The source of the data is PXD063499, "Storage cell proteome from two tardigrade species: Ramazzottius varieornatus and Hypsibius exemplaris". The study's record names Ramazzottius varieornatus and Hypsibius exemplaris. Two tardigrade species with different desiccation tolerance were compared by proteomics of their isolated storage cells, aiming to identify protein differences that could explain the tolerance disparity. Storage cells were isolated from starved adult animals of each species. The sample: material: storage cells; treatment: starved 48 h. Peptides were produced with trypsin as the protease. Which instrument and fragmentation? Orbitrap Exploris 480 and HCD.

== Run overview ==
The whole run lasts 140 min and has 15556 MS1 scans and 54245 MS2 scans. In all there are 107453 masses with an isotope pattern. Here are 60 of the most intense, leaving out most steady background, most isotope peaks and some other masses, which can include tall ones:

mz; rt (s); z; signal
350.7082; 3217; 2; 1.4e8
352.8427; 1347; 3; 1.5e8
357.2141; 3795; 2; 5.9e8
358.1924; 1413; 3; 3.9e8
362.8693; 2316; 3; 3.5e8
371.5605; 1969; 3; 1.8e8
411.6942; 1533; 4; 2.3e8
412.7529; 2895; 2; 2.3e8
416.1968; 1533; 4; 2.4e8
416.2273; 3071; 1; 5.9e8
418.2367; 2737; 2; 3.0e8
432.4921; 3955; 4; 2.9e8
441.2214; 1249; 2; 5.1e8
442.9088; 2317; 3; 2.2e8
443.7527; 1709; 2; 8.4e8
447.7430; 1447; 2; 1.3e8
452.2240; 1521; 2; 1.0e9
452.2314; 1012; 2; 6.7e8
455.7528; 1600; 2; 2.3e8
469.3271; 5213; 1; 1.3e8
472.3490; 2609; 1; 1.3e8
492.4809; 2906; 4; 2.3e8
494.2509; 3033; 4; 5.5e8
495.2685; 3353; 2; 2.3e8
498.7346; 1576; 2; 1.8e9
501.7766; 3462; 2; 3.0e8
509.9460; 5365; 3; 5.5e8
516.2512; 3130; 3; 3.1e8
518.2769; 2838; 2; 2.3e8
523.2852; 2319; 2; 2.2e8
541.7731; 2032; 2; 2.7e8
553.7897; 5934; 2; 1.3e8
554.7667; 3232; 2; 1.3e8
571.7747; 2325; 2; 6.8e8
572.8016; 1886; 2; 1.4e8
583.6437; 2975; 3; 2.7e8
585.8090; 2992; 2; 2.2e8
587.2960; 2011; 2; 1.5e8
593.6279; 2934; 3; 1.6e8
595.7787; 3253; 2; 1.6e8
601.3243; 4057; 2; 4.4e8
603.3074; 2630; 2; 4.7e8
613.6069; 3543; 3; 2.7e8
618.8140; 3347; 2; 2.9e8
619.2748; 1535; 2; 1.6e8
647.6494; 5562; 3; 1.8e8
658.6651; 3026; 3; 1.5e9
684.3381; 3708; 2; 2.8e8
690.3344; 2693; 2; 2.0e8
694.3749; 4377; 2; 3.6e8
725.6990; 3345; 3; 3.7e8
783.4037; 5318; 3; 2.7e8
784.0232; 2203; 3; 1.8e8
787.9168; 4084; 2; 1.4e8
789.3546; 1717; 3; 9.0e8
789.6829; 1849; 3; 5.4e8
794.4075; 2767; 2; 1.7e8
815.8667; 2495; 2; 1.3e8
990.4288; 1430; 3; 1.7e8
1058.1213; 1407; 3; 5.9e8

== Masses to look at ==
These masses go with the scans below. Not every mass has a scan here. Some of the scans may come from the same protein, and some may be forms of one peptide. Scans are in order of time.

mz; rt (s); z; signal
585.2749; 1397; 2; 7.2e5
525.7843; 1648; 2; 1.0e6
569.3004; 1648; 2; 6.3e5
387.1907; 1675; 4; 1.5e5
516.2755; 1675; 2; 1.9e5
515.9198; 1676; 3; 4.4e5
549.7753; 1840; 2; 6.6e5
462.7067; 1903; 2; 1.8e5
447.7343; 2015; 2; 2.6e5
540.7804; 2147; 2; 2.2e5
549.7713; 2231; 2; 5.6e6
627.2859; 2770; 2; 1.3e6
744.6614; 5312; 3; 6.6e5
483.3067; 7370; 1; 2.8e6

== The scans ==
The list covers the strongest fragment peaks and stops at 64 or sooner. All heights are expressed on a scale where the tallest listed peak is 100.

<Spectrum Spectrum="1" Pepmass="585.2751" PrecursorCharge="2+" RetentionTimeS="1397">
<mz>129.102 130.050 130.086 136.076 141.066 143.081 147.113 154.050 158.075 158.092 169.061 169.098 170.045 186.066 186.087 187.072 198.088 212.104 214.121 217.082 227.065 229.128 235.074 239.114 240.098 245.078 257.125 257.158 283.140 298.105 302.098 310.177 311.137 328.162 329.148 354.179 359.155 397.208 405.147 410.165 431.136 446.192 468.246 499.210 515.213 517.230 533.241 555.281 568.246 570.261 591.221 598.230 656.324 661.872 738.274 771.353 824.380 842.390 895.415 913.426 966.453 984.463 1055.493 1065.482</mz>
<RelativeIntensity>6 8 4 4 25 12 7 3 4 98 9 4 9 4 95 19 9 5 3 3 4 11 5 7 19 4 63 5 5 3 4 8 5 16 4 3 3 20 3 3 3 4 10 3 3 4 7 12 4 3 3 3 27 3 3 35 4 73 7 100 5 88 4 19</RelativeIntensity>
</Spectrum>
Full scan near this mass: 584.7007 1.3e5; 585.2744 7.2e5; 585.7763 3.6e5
Annotated peaks:
y(1)+ +K	147.113
y(2)+ +Y	310.177
y(3)+ +S	397.208
y(4)+ +A	468.246
y(5)+ +S	555.281
y(6)+ +T	656.324
y(7)+ +D	771.353
y(8)+ +A	842.390
y(9)+ +A	913.426
y(10)+ +A	984.463
y(11)+ +A	1055.493
b(2)+ +NA	186.087
b(3)+ +A	257.125
b(4)+ +A	328.162
y(1)-H2O+	129.102
y(1)-NH3+	130.086
y(8)-H2O+	824.380
y(9)-H2O+	895.415
y(10)-H2O+	966.453
b(2)-NH3+	169.061
b(3)-H2O+	239.114
b(3)-NH3+	240.098
b(4)-NH3+	311.137
a(2)+	158.092
a(3)+	229.128
internal AA	143.081
internal AD	187.072
internal AAA	214.121
internal DT	217.082
internal AAAD	329.148
internal AADT	359.155
immonium Y	136.076
Top candidate: NAAAADTSASYK
Reliability: 0.99

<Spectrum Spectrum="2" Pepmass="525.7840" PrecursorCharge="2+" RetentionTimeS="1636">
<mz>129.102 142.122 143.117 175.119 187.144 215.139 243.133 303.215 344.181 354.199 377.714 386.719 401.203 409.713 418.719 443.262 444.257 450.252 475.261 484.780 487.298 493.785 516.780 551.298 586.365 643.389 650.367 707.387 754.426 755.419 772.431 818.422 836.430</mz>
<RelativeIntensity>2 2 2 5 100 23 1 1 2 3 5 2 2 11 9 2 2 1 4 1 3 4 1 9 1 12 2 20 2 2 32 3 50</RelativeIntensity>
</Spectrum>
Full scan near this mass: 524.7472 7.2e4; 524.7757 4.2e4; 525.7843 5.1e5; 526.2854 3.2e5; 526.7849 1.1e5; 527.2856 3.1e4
Annotated peaks:
y(1)+ +R	175.119
y(2)+ +K	303.215
y(3)+ +M(ox)	450.252
y(4)+ +T	551.298
y(5)+ +V	650.367
y(6)+ +G	707.387
y(6)++	354.199
y(7)+ +E	836.430
y(7)++	418.719
y(8)++ +I	475.261
b(2)+ +TI	215.139
b(3)+ +E	344.181
b(4)+ +G	401.203
y(4)-CH4SO+	487.298
y(5)-CH4SO+	586.365
y(6)-CH4SO+	643.389
y(7)-CH4SO+	772.431
y(7)-H2O+	818.422
y(7)-CH4SO++	386.719
y(7)-H2O++	409.713
y(8)-CH4SO++	443.262
a(2)+	187.144
precursor-CH4SO++	493.785
precursor-H2O++	516.780
internal IE	243.133
Top candidate: TIEGVTM(ox)KR
Reliability: 0.99

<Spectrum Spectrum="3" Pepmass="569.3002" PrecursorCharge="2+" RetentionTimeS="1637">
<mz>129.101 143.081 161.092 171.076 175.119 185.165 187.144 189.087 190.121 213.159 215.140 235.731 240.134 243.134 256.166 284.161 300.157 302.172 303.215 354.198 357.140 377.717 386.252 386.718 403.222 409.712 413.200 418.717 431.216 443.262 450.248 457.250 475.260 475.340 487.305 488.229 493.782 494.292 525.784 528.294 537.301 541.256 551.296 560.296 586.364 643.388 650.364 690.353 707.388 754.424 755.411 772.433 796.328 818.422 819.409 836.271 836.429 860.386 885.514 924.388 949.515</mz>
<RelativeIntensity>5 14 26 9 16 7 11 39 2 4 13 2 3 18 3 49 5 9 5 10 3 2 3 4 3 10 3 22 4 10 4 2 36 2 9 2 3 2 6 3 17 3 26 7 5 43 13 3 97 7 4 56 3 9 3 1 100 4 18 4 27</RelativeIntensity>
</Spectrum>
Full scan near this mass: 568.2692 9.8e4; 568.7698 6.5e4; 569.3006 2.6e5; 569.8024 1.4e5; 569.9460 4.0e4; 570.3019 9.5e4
Relative to scan 2, the neutral mass is about 87.03 Da heavier. The two peak together, so the shorter may have broken off the longer in the ion source. Recurring here: scan 2's y(3)+, y(4)+, y(5)+, y(6)+, y(6)++, y(7)+, y(7)++ and y(8)++. Shifted by that mass: that scan's b(2)+ to 302.172 (b(3)+ here), b(3)+ to 431.216 (b(4)+ here), b(4)+ to 488.229 (b(5)+ here).
Annotated peaks:
y(1)+ +R	175.119
y(2)+ +K	303.215
y(3)+ +M(ox)	450.248
y(4)+ +T	551.296
y(5)+ +V	650.364
y(6)+ +G	707.388
y(6)++	354.198
y(7)+ +E	836.429
y(7)++	418.717
y(8)+ +I	949.515
y(8)++	475.260
y(9)++ +T	525.784
b(2)+ +ST	189.087
b(3)+ +I	302.172
b(4)+ +E	431.216
b(5)+ +G	488.229
y(3)-CH4SO+	386.252
y(5)-CH4SO+	586.364
y(6)-CH4SO+	643.388
y(6)-NH3+	690.353
y(7)-CH4SO+	772.433
y(7)-H2O+	818.422
y(7)-NH3+	819.409
y(7)-CH4SO++	386.718
y(7)-H2O++	409.712
y(8)-CH4SO+	885.514
y(8)-CH4SO++	443.262
y(9)-CH4SO++	493.782
b(2)-H2O+	171.076
b(3)-H2O+	284.161
b(4)-H2O+	413.200
a(2)+	161.092
a(4)+	403.222
precursor-CH4SO++	537.301
precursor-H2O++	560.296
internal TI-CO	187.144
internal TI	215.140
internal IE	243.134
internal IEG	300.157
Top candidate: STIEGVTM(ox)KR
Reliability: 0.99

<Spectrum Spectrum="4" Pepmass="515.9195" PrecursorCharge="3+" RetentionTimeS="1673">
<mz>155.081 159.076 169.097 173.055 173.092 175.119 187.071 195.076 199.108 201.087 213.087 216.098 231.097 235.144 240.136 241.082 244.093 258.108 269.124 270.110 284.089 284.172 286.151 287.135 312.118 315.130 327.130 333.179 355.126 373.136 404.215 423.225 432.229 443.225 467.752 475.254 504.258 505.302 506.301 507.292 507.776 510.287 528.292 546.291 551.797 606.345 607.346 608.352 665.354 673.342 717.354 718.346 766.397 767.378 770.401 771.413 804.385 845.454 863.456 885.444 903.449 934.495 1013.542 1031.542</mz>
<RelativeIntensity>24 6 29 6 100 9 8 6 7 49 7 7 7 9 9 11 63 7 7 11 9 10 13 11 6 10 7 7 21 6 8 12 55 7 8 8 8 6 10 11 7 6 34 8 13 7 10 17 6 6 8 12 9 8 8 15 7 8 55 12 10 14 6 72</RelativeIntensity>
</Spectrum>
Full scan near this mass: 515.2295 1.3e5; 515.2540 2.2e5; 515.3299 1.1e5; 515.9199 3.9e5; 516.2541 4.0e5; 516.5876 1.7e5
Annotated peaks:
y(2)+ +HK	284.172
y(4)+ +PF	528.292
y(5)+ +H	665.354
y(5)++	333.179
y(6)+ +T	766.397
y(7)+ +P	863.456
y(7)++	432.229
y(8)+ +A	934.495
y(8)++	467.752
y(9)+ +P	1031.542
y(10)++ +A	551.797
y(13)++ +GDA	673.342
b(2)+ +AE	201.087
b(3)+ +G	258.108
b(4)+ +D	373.136
y(4)-H2O+	510.287
y(7)-H2O+	845.454
y(7)-H2O++	423.225
y(9)-H2O+	1013.542
b(4)-H2O+	355.126
a(2)+	173.092
internal EG-CO	159.076
internal AP	169.097
internal GD	173.055
internal EG	187.071
internal PT	199.108
internal AAP	240.136
internal GDA	244.093
internal GDAA	315.130
internal PAPTH	504.258
Top candidate: AEGDAAPAPTHPFHK
Reliability: 0.99

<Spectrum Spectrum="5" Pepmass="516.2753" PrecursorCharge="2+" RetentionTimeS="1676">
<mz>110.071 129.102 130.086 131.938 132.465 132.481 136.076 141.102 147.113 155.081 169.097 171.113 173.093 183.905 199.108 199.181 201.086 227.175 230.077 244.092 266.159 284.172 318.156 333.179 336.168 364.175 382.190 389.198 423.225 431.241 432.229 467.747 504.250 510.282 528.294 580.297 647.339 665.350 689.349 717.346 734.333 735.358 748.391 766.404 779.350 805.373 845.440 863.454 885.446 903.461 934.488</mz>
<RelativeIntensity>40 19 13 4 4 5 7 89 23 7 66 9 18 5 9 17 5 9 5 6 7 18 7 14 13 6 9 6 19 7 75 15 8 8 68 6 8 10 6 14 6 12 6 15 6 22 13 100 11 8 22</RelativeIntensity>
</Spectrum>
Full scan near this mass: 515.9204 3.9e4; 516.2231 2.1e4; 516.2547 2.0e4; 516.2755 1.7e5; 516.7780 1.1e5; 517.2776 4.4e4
Against scan 4, the neutral mass is about 514.20 Da lighter. The two peak together, so the shorter may have broken off the longer in the ion source. Recurring here: that scan's y(4)+, y(5)+, y(5)++, y(6)+, y(7)+, y(7)++, y(8)+ and y(8)++.
Annotated peaks:
y(1)+ +K	147.113
y(2)+ +H	284.172
y(3)+ +F	431.241
y(4)+ +P	528.294
y(5)+ +H	665.350
y(5)++	333.179
y(6)+ +T	766.404
y(7)+ +P	863.454
y(7)++	432.229
y(8)+ +A	934.488
y(8)++	467.747
b(2)+ +PA	169.097
b(8)+	885.446
y(1)-H2O+	129.102
y(1)-NH3+	130.086
y(2)-H2O+	266.159
y(4)-H2O+	510.282
y(7)-H2O+	845.440
y(7)-H2O++	423.225
a(2)+	141.102
internal PT-CO	171.113
internal PT	199.108
internal PTH-H2O	318.156
internal PTH	336.168
internal HPF	382.190
internal PTHPFH	717.346
immonium H	110.071
Top candidate: PAPTHPFHK
Reliability: 0.99

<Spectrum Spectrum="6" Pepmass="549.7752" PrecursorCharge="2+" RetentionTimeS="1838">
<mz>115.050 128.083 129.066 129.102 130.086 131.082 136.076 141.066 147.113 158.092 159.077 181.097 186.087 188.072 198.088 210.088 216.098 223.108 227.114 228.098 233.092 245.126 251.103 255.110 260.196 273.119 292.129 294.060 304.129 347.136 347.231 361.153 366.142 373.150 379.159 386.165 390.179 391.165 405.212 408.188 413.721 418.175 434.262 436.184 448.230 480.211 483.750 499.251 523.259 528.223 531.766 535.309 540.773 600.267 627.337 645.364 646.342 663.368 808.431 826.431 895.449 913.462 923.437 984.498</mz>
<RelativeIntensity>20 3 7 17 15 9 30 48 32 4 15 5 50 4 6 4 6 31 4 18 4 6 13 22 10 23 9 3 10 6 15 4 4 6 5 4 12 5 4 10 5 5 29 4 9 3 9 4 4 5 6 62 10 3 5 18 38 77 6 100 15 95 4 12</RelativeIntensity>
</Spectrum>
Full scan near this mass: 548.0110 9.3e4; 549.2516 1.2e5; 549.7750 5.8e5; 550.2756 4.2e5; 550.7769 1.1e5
Annotated peaks:
y(1)+ +K	147.113
y(2)+ +L	260.196
y(3)+ +S	347.231
y(4)+ +S	434.262
y(5)+ +T	535.309
y(6)+ +Q	663.368
y(7)+ +Y	826.431
y(7)++	413.721
y(8)+ +S	913.462
y(9)+ +A	984.498
b(2)+ +GG	115.050
b(3)+ +A	186.087
b(4)+ +S	273.119
b(5)+ +Y	436.184
y(1)-H2O+	129.102
y(1)-NH3+	130.086
y(6)-NH3+	646.342
y(8)-H2O+	895.449
y(8)-H2O++	448.230
y(9)-H2O++	483.750
b(4)-H2O+	255.110
b(5)-H2O+	418.175
a(3)+	158.092
a(4)+	245.126
a(5)+	408.188
precursor-H2O++	540.773
internal GA	129.066
internal AS-CO	131.082
internal AS-H2O	141.066
internal AS	159.077
internal GAS-H2O	198.088
internal GAS	216.098
internal SY-CO	223.108
internal SY-H2O	233.092
internal SY	251.103
internal YQ	292.129
internal SYQ-H2O	361.153
internal SYQ	379.159
internal SYQT	480.211
immonium Y	136.076
Top candidate: GGASYQTSSLK
Reliability: 0.99

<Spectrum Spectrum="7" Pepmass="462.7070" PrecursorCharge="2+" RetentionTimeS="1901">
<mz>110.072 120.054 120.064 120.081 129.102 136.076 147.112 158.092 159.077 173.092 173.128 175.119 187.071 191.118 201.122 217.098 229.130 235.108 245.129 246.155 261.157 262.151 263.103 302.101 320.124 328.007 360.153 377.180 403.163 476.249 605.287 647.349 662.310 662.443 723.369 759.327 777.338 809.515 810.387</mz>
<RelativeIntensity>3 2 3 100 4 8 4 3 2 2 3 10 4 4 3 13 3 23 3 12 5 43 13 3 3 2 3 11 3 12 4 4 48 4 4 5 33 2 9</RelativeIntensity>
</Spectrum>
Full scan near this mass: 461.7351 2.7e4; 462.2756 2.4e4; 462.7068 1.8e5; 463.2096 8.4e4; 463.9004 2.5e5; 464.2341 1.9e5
Annotated peaks:
y(1)+ +R	175.119
y(2)+ +S	262.151
y(3)+ +D	377.180
y(4)+ +V	476.249
y(5)+ +E	605.287
y(6)+ +G	662.310
y(7)+ +D	777.338
b(2)+ +FD	263.103
b(3)+ +G	320.124
y(1)-NH3+	158.092
y(3)-NH3+	360.153
y(7)-H2O+	759.327
a(2)+	235.108
internal GE-CO	159.077
internal GE	187.071
internal DGE	302.101
immonium F	120.081
Top candidate: FDGEVDSR
Reliability: 0.99

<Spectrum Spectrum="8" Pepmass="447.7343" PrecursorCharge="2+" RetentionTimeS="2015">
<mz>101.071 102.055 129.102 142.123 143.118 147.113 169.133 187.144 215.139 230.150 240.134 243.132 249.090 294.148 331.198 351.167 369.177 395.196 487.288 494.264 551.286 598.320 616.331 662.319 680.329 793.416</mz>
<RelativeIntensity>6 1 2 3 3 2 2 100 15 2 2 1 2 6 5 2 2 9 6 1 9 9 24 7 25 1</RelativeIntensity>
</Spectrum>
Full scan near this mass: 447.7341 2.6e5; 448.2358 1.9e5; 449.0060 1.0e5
Compared with scan 2, the neutral mass is about 156.10 Da lighter. The peaks in common include that scan's b(2)+. Shifted by that mass: that scan's y(2)+ to 147.113 (y(1)+ here), y(3)+ to 294.148 (y(2)+ here), y(4)+ to 395.196 (y(3)+ here), y(5)+ to 494.264 (y(4)+ here), y(6)+ to 551.286 (y(5)+ here).
Annotated peaks:
y(1)+ +K	147.113
y(2)+ +M(ox)	294.148
y(3)+ +T	395.196
y(4)+ +V	494.264
y(5)+ +G	551.286
y(6)+ +E	680.329
y(7)+ +I	793.416
b(2)+ +TI	215.139
y(1)-H2O+	129.102
y(2)-CH4SO+	230.150
y(3)-CH4SO+	331.198
y(5)-CH4SO+	487.288
y(6)-CH4SO+	616.331
y(6)-H2O+	662.319
a(2)+	187.144
internal IE	243.132
internal TM(ox)	249.090
immonium E	102.055
Top candidate: TIEGVTM(ox)K
Reliability: 0.99

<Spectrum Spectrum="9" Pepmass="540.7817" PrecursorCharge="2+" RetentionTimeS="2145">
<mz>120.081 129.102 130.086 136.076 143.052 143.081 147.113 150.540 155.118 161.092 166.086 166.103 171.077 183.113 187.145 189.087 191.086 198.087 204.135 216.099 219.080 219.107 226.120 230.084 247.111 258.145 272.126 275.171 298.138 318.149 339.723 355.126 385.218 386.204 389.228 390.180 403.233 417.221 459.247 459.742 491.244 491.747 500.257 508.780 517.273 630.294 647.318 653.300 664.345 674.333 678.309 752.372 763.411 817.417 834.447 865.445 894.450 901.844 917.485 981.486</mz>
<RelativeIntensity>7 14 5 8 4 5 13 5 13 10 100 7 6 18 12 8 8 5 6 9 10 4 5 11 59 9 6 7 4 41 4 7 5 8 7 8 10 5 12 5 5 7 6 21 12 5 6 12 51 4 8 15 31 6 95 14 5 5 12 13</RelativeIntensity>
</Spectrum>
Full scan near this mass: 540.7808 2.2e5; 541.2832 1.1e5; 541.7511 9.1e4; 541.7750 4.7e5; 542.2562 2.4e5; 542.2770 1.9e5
Annotated peaks:
y(1)+ +K	147.113
y(2)+ +Q	275.171
y(3)+ +Q	403.233
y(4)+ +N	517.273
y(5)+ +F	664.345
y(6)+ +V	763.411
y(7)+ +A	834.447
y(8)+ +M(ox)	981.486
y(8)++	491.244
b(2)+ +VM(ox)	247.111
b(3)+ +A	318.149
b(4)+ +V	417.221
y(1)-H2O+	129.102
y(1)-NH3+	130.086
y(2)-NH3+	258.145
y(3)-H2O+	385.218
y(3)-NH3+	386.204
y(5)-NH3+	647.318
y(7)-NH3+	817.417
y(8)-CH4SO+	917.485
y(8)-CH4SO++	459.247
b(2)-CH4SO+	183.113
precursor-CH4SO++	508.780
internal M(ox)A-CO	191.086
internal M(ox)A	219.080
internal FNQ	390.180
immonium F	120.081
Top candidate: VM(ox)AVFNQQK
Reliability: 0.99

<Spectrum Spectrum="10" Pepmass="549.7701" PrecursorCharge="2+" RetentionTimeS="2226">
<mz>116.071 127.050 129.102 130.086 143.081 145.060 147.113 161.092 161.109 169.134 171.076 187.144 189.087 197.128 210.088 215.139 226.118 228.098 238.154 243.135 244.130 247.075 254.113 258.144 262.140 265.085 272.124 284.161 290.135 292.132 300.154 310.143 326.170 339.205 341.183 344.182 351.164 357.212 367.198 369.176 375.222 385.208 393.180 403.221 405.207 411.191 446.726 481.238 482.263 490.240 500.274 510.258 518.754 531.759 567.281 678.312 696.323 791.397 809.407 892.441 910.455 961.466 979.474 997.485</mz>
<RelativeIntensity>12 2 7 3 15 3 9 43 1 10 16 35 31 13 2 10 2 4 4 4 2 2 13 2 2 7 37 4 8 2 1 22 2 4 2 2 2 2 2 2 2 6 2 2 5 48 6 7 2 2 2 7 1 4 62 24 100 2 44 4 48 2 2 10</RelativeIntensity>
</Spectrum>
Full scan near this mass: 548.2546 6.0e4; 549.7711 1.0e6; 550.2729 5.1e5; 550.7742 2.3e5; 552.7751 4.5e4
Annotated peaks:
y(1)+ +K	147.113
y(2)+ +M(diox)	310.143
y(3)+ +T	411.191
y(4)+ +V	510.258
y(5)+ +G	567.281
y(6)+ +E	696.323
y(7)+ +I	809.407
y(7)++	405.207
y(8)+ +T	910.455
y(9)+ +S	997.485
b(2)+ +TS	189.087
b(3)+ +T	290.135
b(4)+ +I	403.221
y(1)-H2O+	129.102
y(1)-NH3+	130.086
y(2)-H2O+	292.132
y(3)-H2O+	393.180
y(6)-H2O+	678.312
y(7)-H2O+	791.397
y(8)-H2O+	892.441
y(8)-H2O++	446.726
y(9)-H2O+	979.474
y(9)-H2O++	490.240
b(2)-H2O+	171.076
b(3)-H2O+	272.124
b(4)-H2O+	385.208
a(2)+	161.092
a(3)+	262.140
a(4)+	375.222
internal TI-CO	187.144
internal TI-H2O	197.128
internal TI	215.139
internal IE	243.135
internal TM(diox)-H2O	247.075
internal GVT	258.144
internal TM(diox)	265.085
internal IEG	300.154
internal TIE-H2O	326.170
internal TIE	344.182
Top candidate: TSTIEGVTM(diox)K
Reliability: 0.90

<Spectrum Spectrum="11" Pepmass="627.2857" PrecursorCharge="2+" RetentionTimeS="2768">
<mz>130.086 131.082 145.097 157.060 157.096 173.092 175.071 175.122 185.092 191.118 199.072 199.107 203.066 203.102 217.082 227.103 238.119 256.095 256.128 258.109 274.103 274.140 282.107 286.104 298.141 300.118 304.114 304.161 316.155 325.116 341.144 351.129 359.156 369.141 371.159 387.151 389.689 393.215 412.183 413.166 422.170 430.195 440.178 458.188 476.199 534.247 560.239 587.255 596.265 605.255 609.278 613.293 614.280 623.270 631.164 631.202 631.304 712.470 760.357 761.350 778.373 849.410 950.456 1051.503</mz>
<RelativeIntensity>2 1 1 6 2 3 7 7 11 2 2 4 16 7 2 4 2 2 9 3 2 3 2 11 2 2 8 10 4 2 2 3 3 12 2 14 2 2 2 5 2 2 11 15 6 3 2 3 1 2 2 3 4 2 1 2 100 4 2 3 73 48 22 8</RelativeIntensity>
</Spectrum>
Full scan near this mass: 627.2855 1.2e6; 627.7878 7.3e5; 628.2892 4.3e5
Annotated peaks:
y(1)+ +R	175.122
y(2)+ +E	304.161
y(4)+ +TE	534.247
y(5)+ +P	631.304
y(5)++	316.155
y(6)+ +F	778.373
y(6)++	389.689
y(7)+ +A	849.410
y(8)+ +T	950.456
y(9)+ +T	1051.503
b(2)+ +SD	203.066
b(3)+ +T	304.114
b(5)+ +TA	476.199
b(6)+ +F	623.270
y(5)-H2O+	613.293
y(5)-NH3+	614.280
y(6)-H2O+	760.357
y(6)-NH3+	761.350
b(3)-H2O+	286.104
b(4)-H2O+	387.151
b(5)-H2O+	458.188
b(6)-H2O+	605.255
a(2)+	175.071
internal TA-CO	145.097
internal TA	173.092
internal TT-H2O	185.092
internal DT-H2O	199.072
internal PT	199.107
internal TT	203.102
internal DT	217.082
internal TTA-H2O	256.128
internal TTA	274.140
Top candidate: SDTTAFPTEER
Reliability: 0.99

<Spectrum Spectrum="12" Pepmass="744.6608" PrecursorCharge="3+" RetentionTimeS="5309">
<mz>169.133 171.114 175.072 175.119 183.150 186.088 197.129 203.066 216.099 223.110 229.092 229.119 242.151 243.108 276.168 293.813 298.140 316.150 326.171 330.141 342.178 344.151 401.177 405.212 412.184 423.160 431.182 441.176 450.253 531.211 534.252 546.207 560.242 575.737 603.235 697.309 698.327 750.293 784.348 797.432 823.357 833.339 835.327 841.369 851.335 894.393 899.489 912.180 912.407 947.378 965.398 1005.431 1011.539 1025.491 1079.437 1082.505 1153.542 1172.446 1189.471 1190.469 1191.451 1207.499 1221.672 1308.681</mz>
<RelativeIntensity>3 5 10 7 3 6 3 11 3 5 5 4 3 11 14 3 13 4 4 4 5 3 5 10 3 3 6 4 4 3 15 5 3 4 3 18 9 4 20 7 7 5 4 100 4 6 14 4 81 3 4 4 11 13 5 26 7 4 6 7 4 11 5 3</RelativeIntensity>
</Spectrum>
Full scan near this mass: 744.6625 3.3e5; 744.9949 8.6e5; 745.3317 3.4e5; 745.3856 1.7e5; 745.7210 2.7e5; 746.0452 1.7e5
Annotated peaks:
y(1)+ +R	175.119
y(2)+ +T	276.168
y(3)+ +E	405.212
y(4)+ +E	534.252
y(5)+ +Y	697.309
y(6)+ +S	784.348
y(7)+ +G	841.369
y(8)+ +A	912.407
y(9)+ +L	1025.491
y(10)+ +G	1082.505
y(11)+ +A	1153.542
b(2)+ +DS	203.066
b(3)+ +L	316.150
b(4)+ +D	431.182
b(5)+ +D	546.207
b(6)+ +G	603.235
b(7)+ +F	750.293
b(8)+ +T	851.335
b(10)+ +GG	965.398
b(11)+ +N	1079.437
b(13)+ +AG	1207.499
y(7)-H2O+	823.357
y(7)-H2O++	412.184
y(8)-H2O+	894.393
b(3)-H2O+	298.140
b(8)-H2O+	833.339
b(10)-H2O+	947.378
b(13)-H2O+	1189.471
b(13)-NH3+	1190.469
a(2)+	175.072
internal GL	171.114
internal NA	186.088
internal TGG	216.099
internal GGN	229.092
internal LD	229.119
internal AGL	242.151
internal GNA	243.108
internal TGGN	330.141
Top candidate: DSLDDGFTGGNAGLAGSYEETR
Reliability: 0.99

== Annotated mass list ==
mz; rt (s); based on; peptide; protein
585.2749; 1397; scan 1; NAAAADTSASYK; Reticulon-like protein (A0A1D1W0C5)
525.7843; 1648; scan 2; TIEGVTM(ox)KR; SAHS2
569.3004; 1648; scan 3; STIEGVTM(ox)KR; SAHS2
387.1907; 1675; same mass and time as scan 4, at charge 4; AEGDAAPAPTHPFHK; Reticulon-like protein (A0A1D1W0C5)
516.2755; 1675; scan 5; PAPTHPFHK; Reticulon-like protein (A0A1D1W0C5)
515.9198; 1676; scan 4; AEGDAAPAPTHPFHK; Reticulon-like protein (A0A1D1W0C5)
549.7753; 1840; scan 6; GGASYQTSSLK; Reticulon-like protein (A0A1D1W0C5)
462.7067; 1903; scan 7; FDGEVDSR; Reticulon-like protein (A0A1D1W0C5)
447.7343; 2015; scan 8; TIEGVTM(ox)K; SAHS2
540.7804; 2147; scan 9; VM(ox)AVFNQQK; Reticulon-like protein (A0A1D1W0C5)
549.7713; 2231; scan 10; TSTIEGVTM(diox)K; SAHS2
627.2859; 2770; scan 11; SDTTAFPTEER; Reticulon-like protein (A0A1D1W0C5)
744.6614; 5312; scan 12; DSLDDGFTGGNAGLAGSYEETR; Reticulon-like protein (A0A1D1W0C5)
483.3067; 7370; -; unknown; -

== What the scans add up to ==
- Scans 1, 4, 5, 6, 7, 9, 11 and 12: 8 peptides of Reticulon-like protein (RvY_14984-1, A0A1D1W0C5). These scans cover residues 7-36, 56-77, 244-258, 363-371 and 379-390 of its 405 residues.
- Scans 2, 3, 8 and 10: 4 peptides of Secretory-abundant heat soluble protein 2 (SAHS2, J7MAN2). These scans cover residues 158-168 of its 174 residues.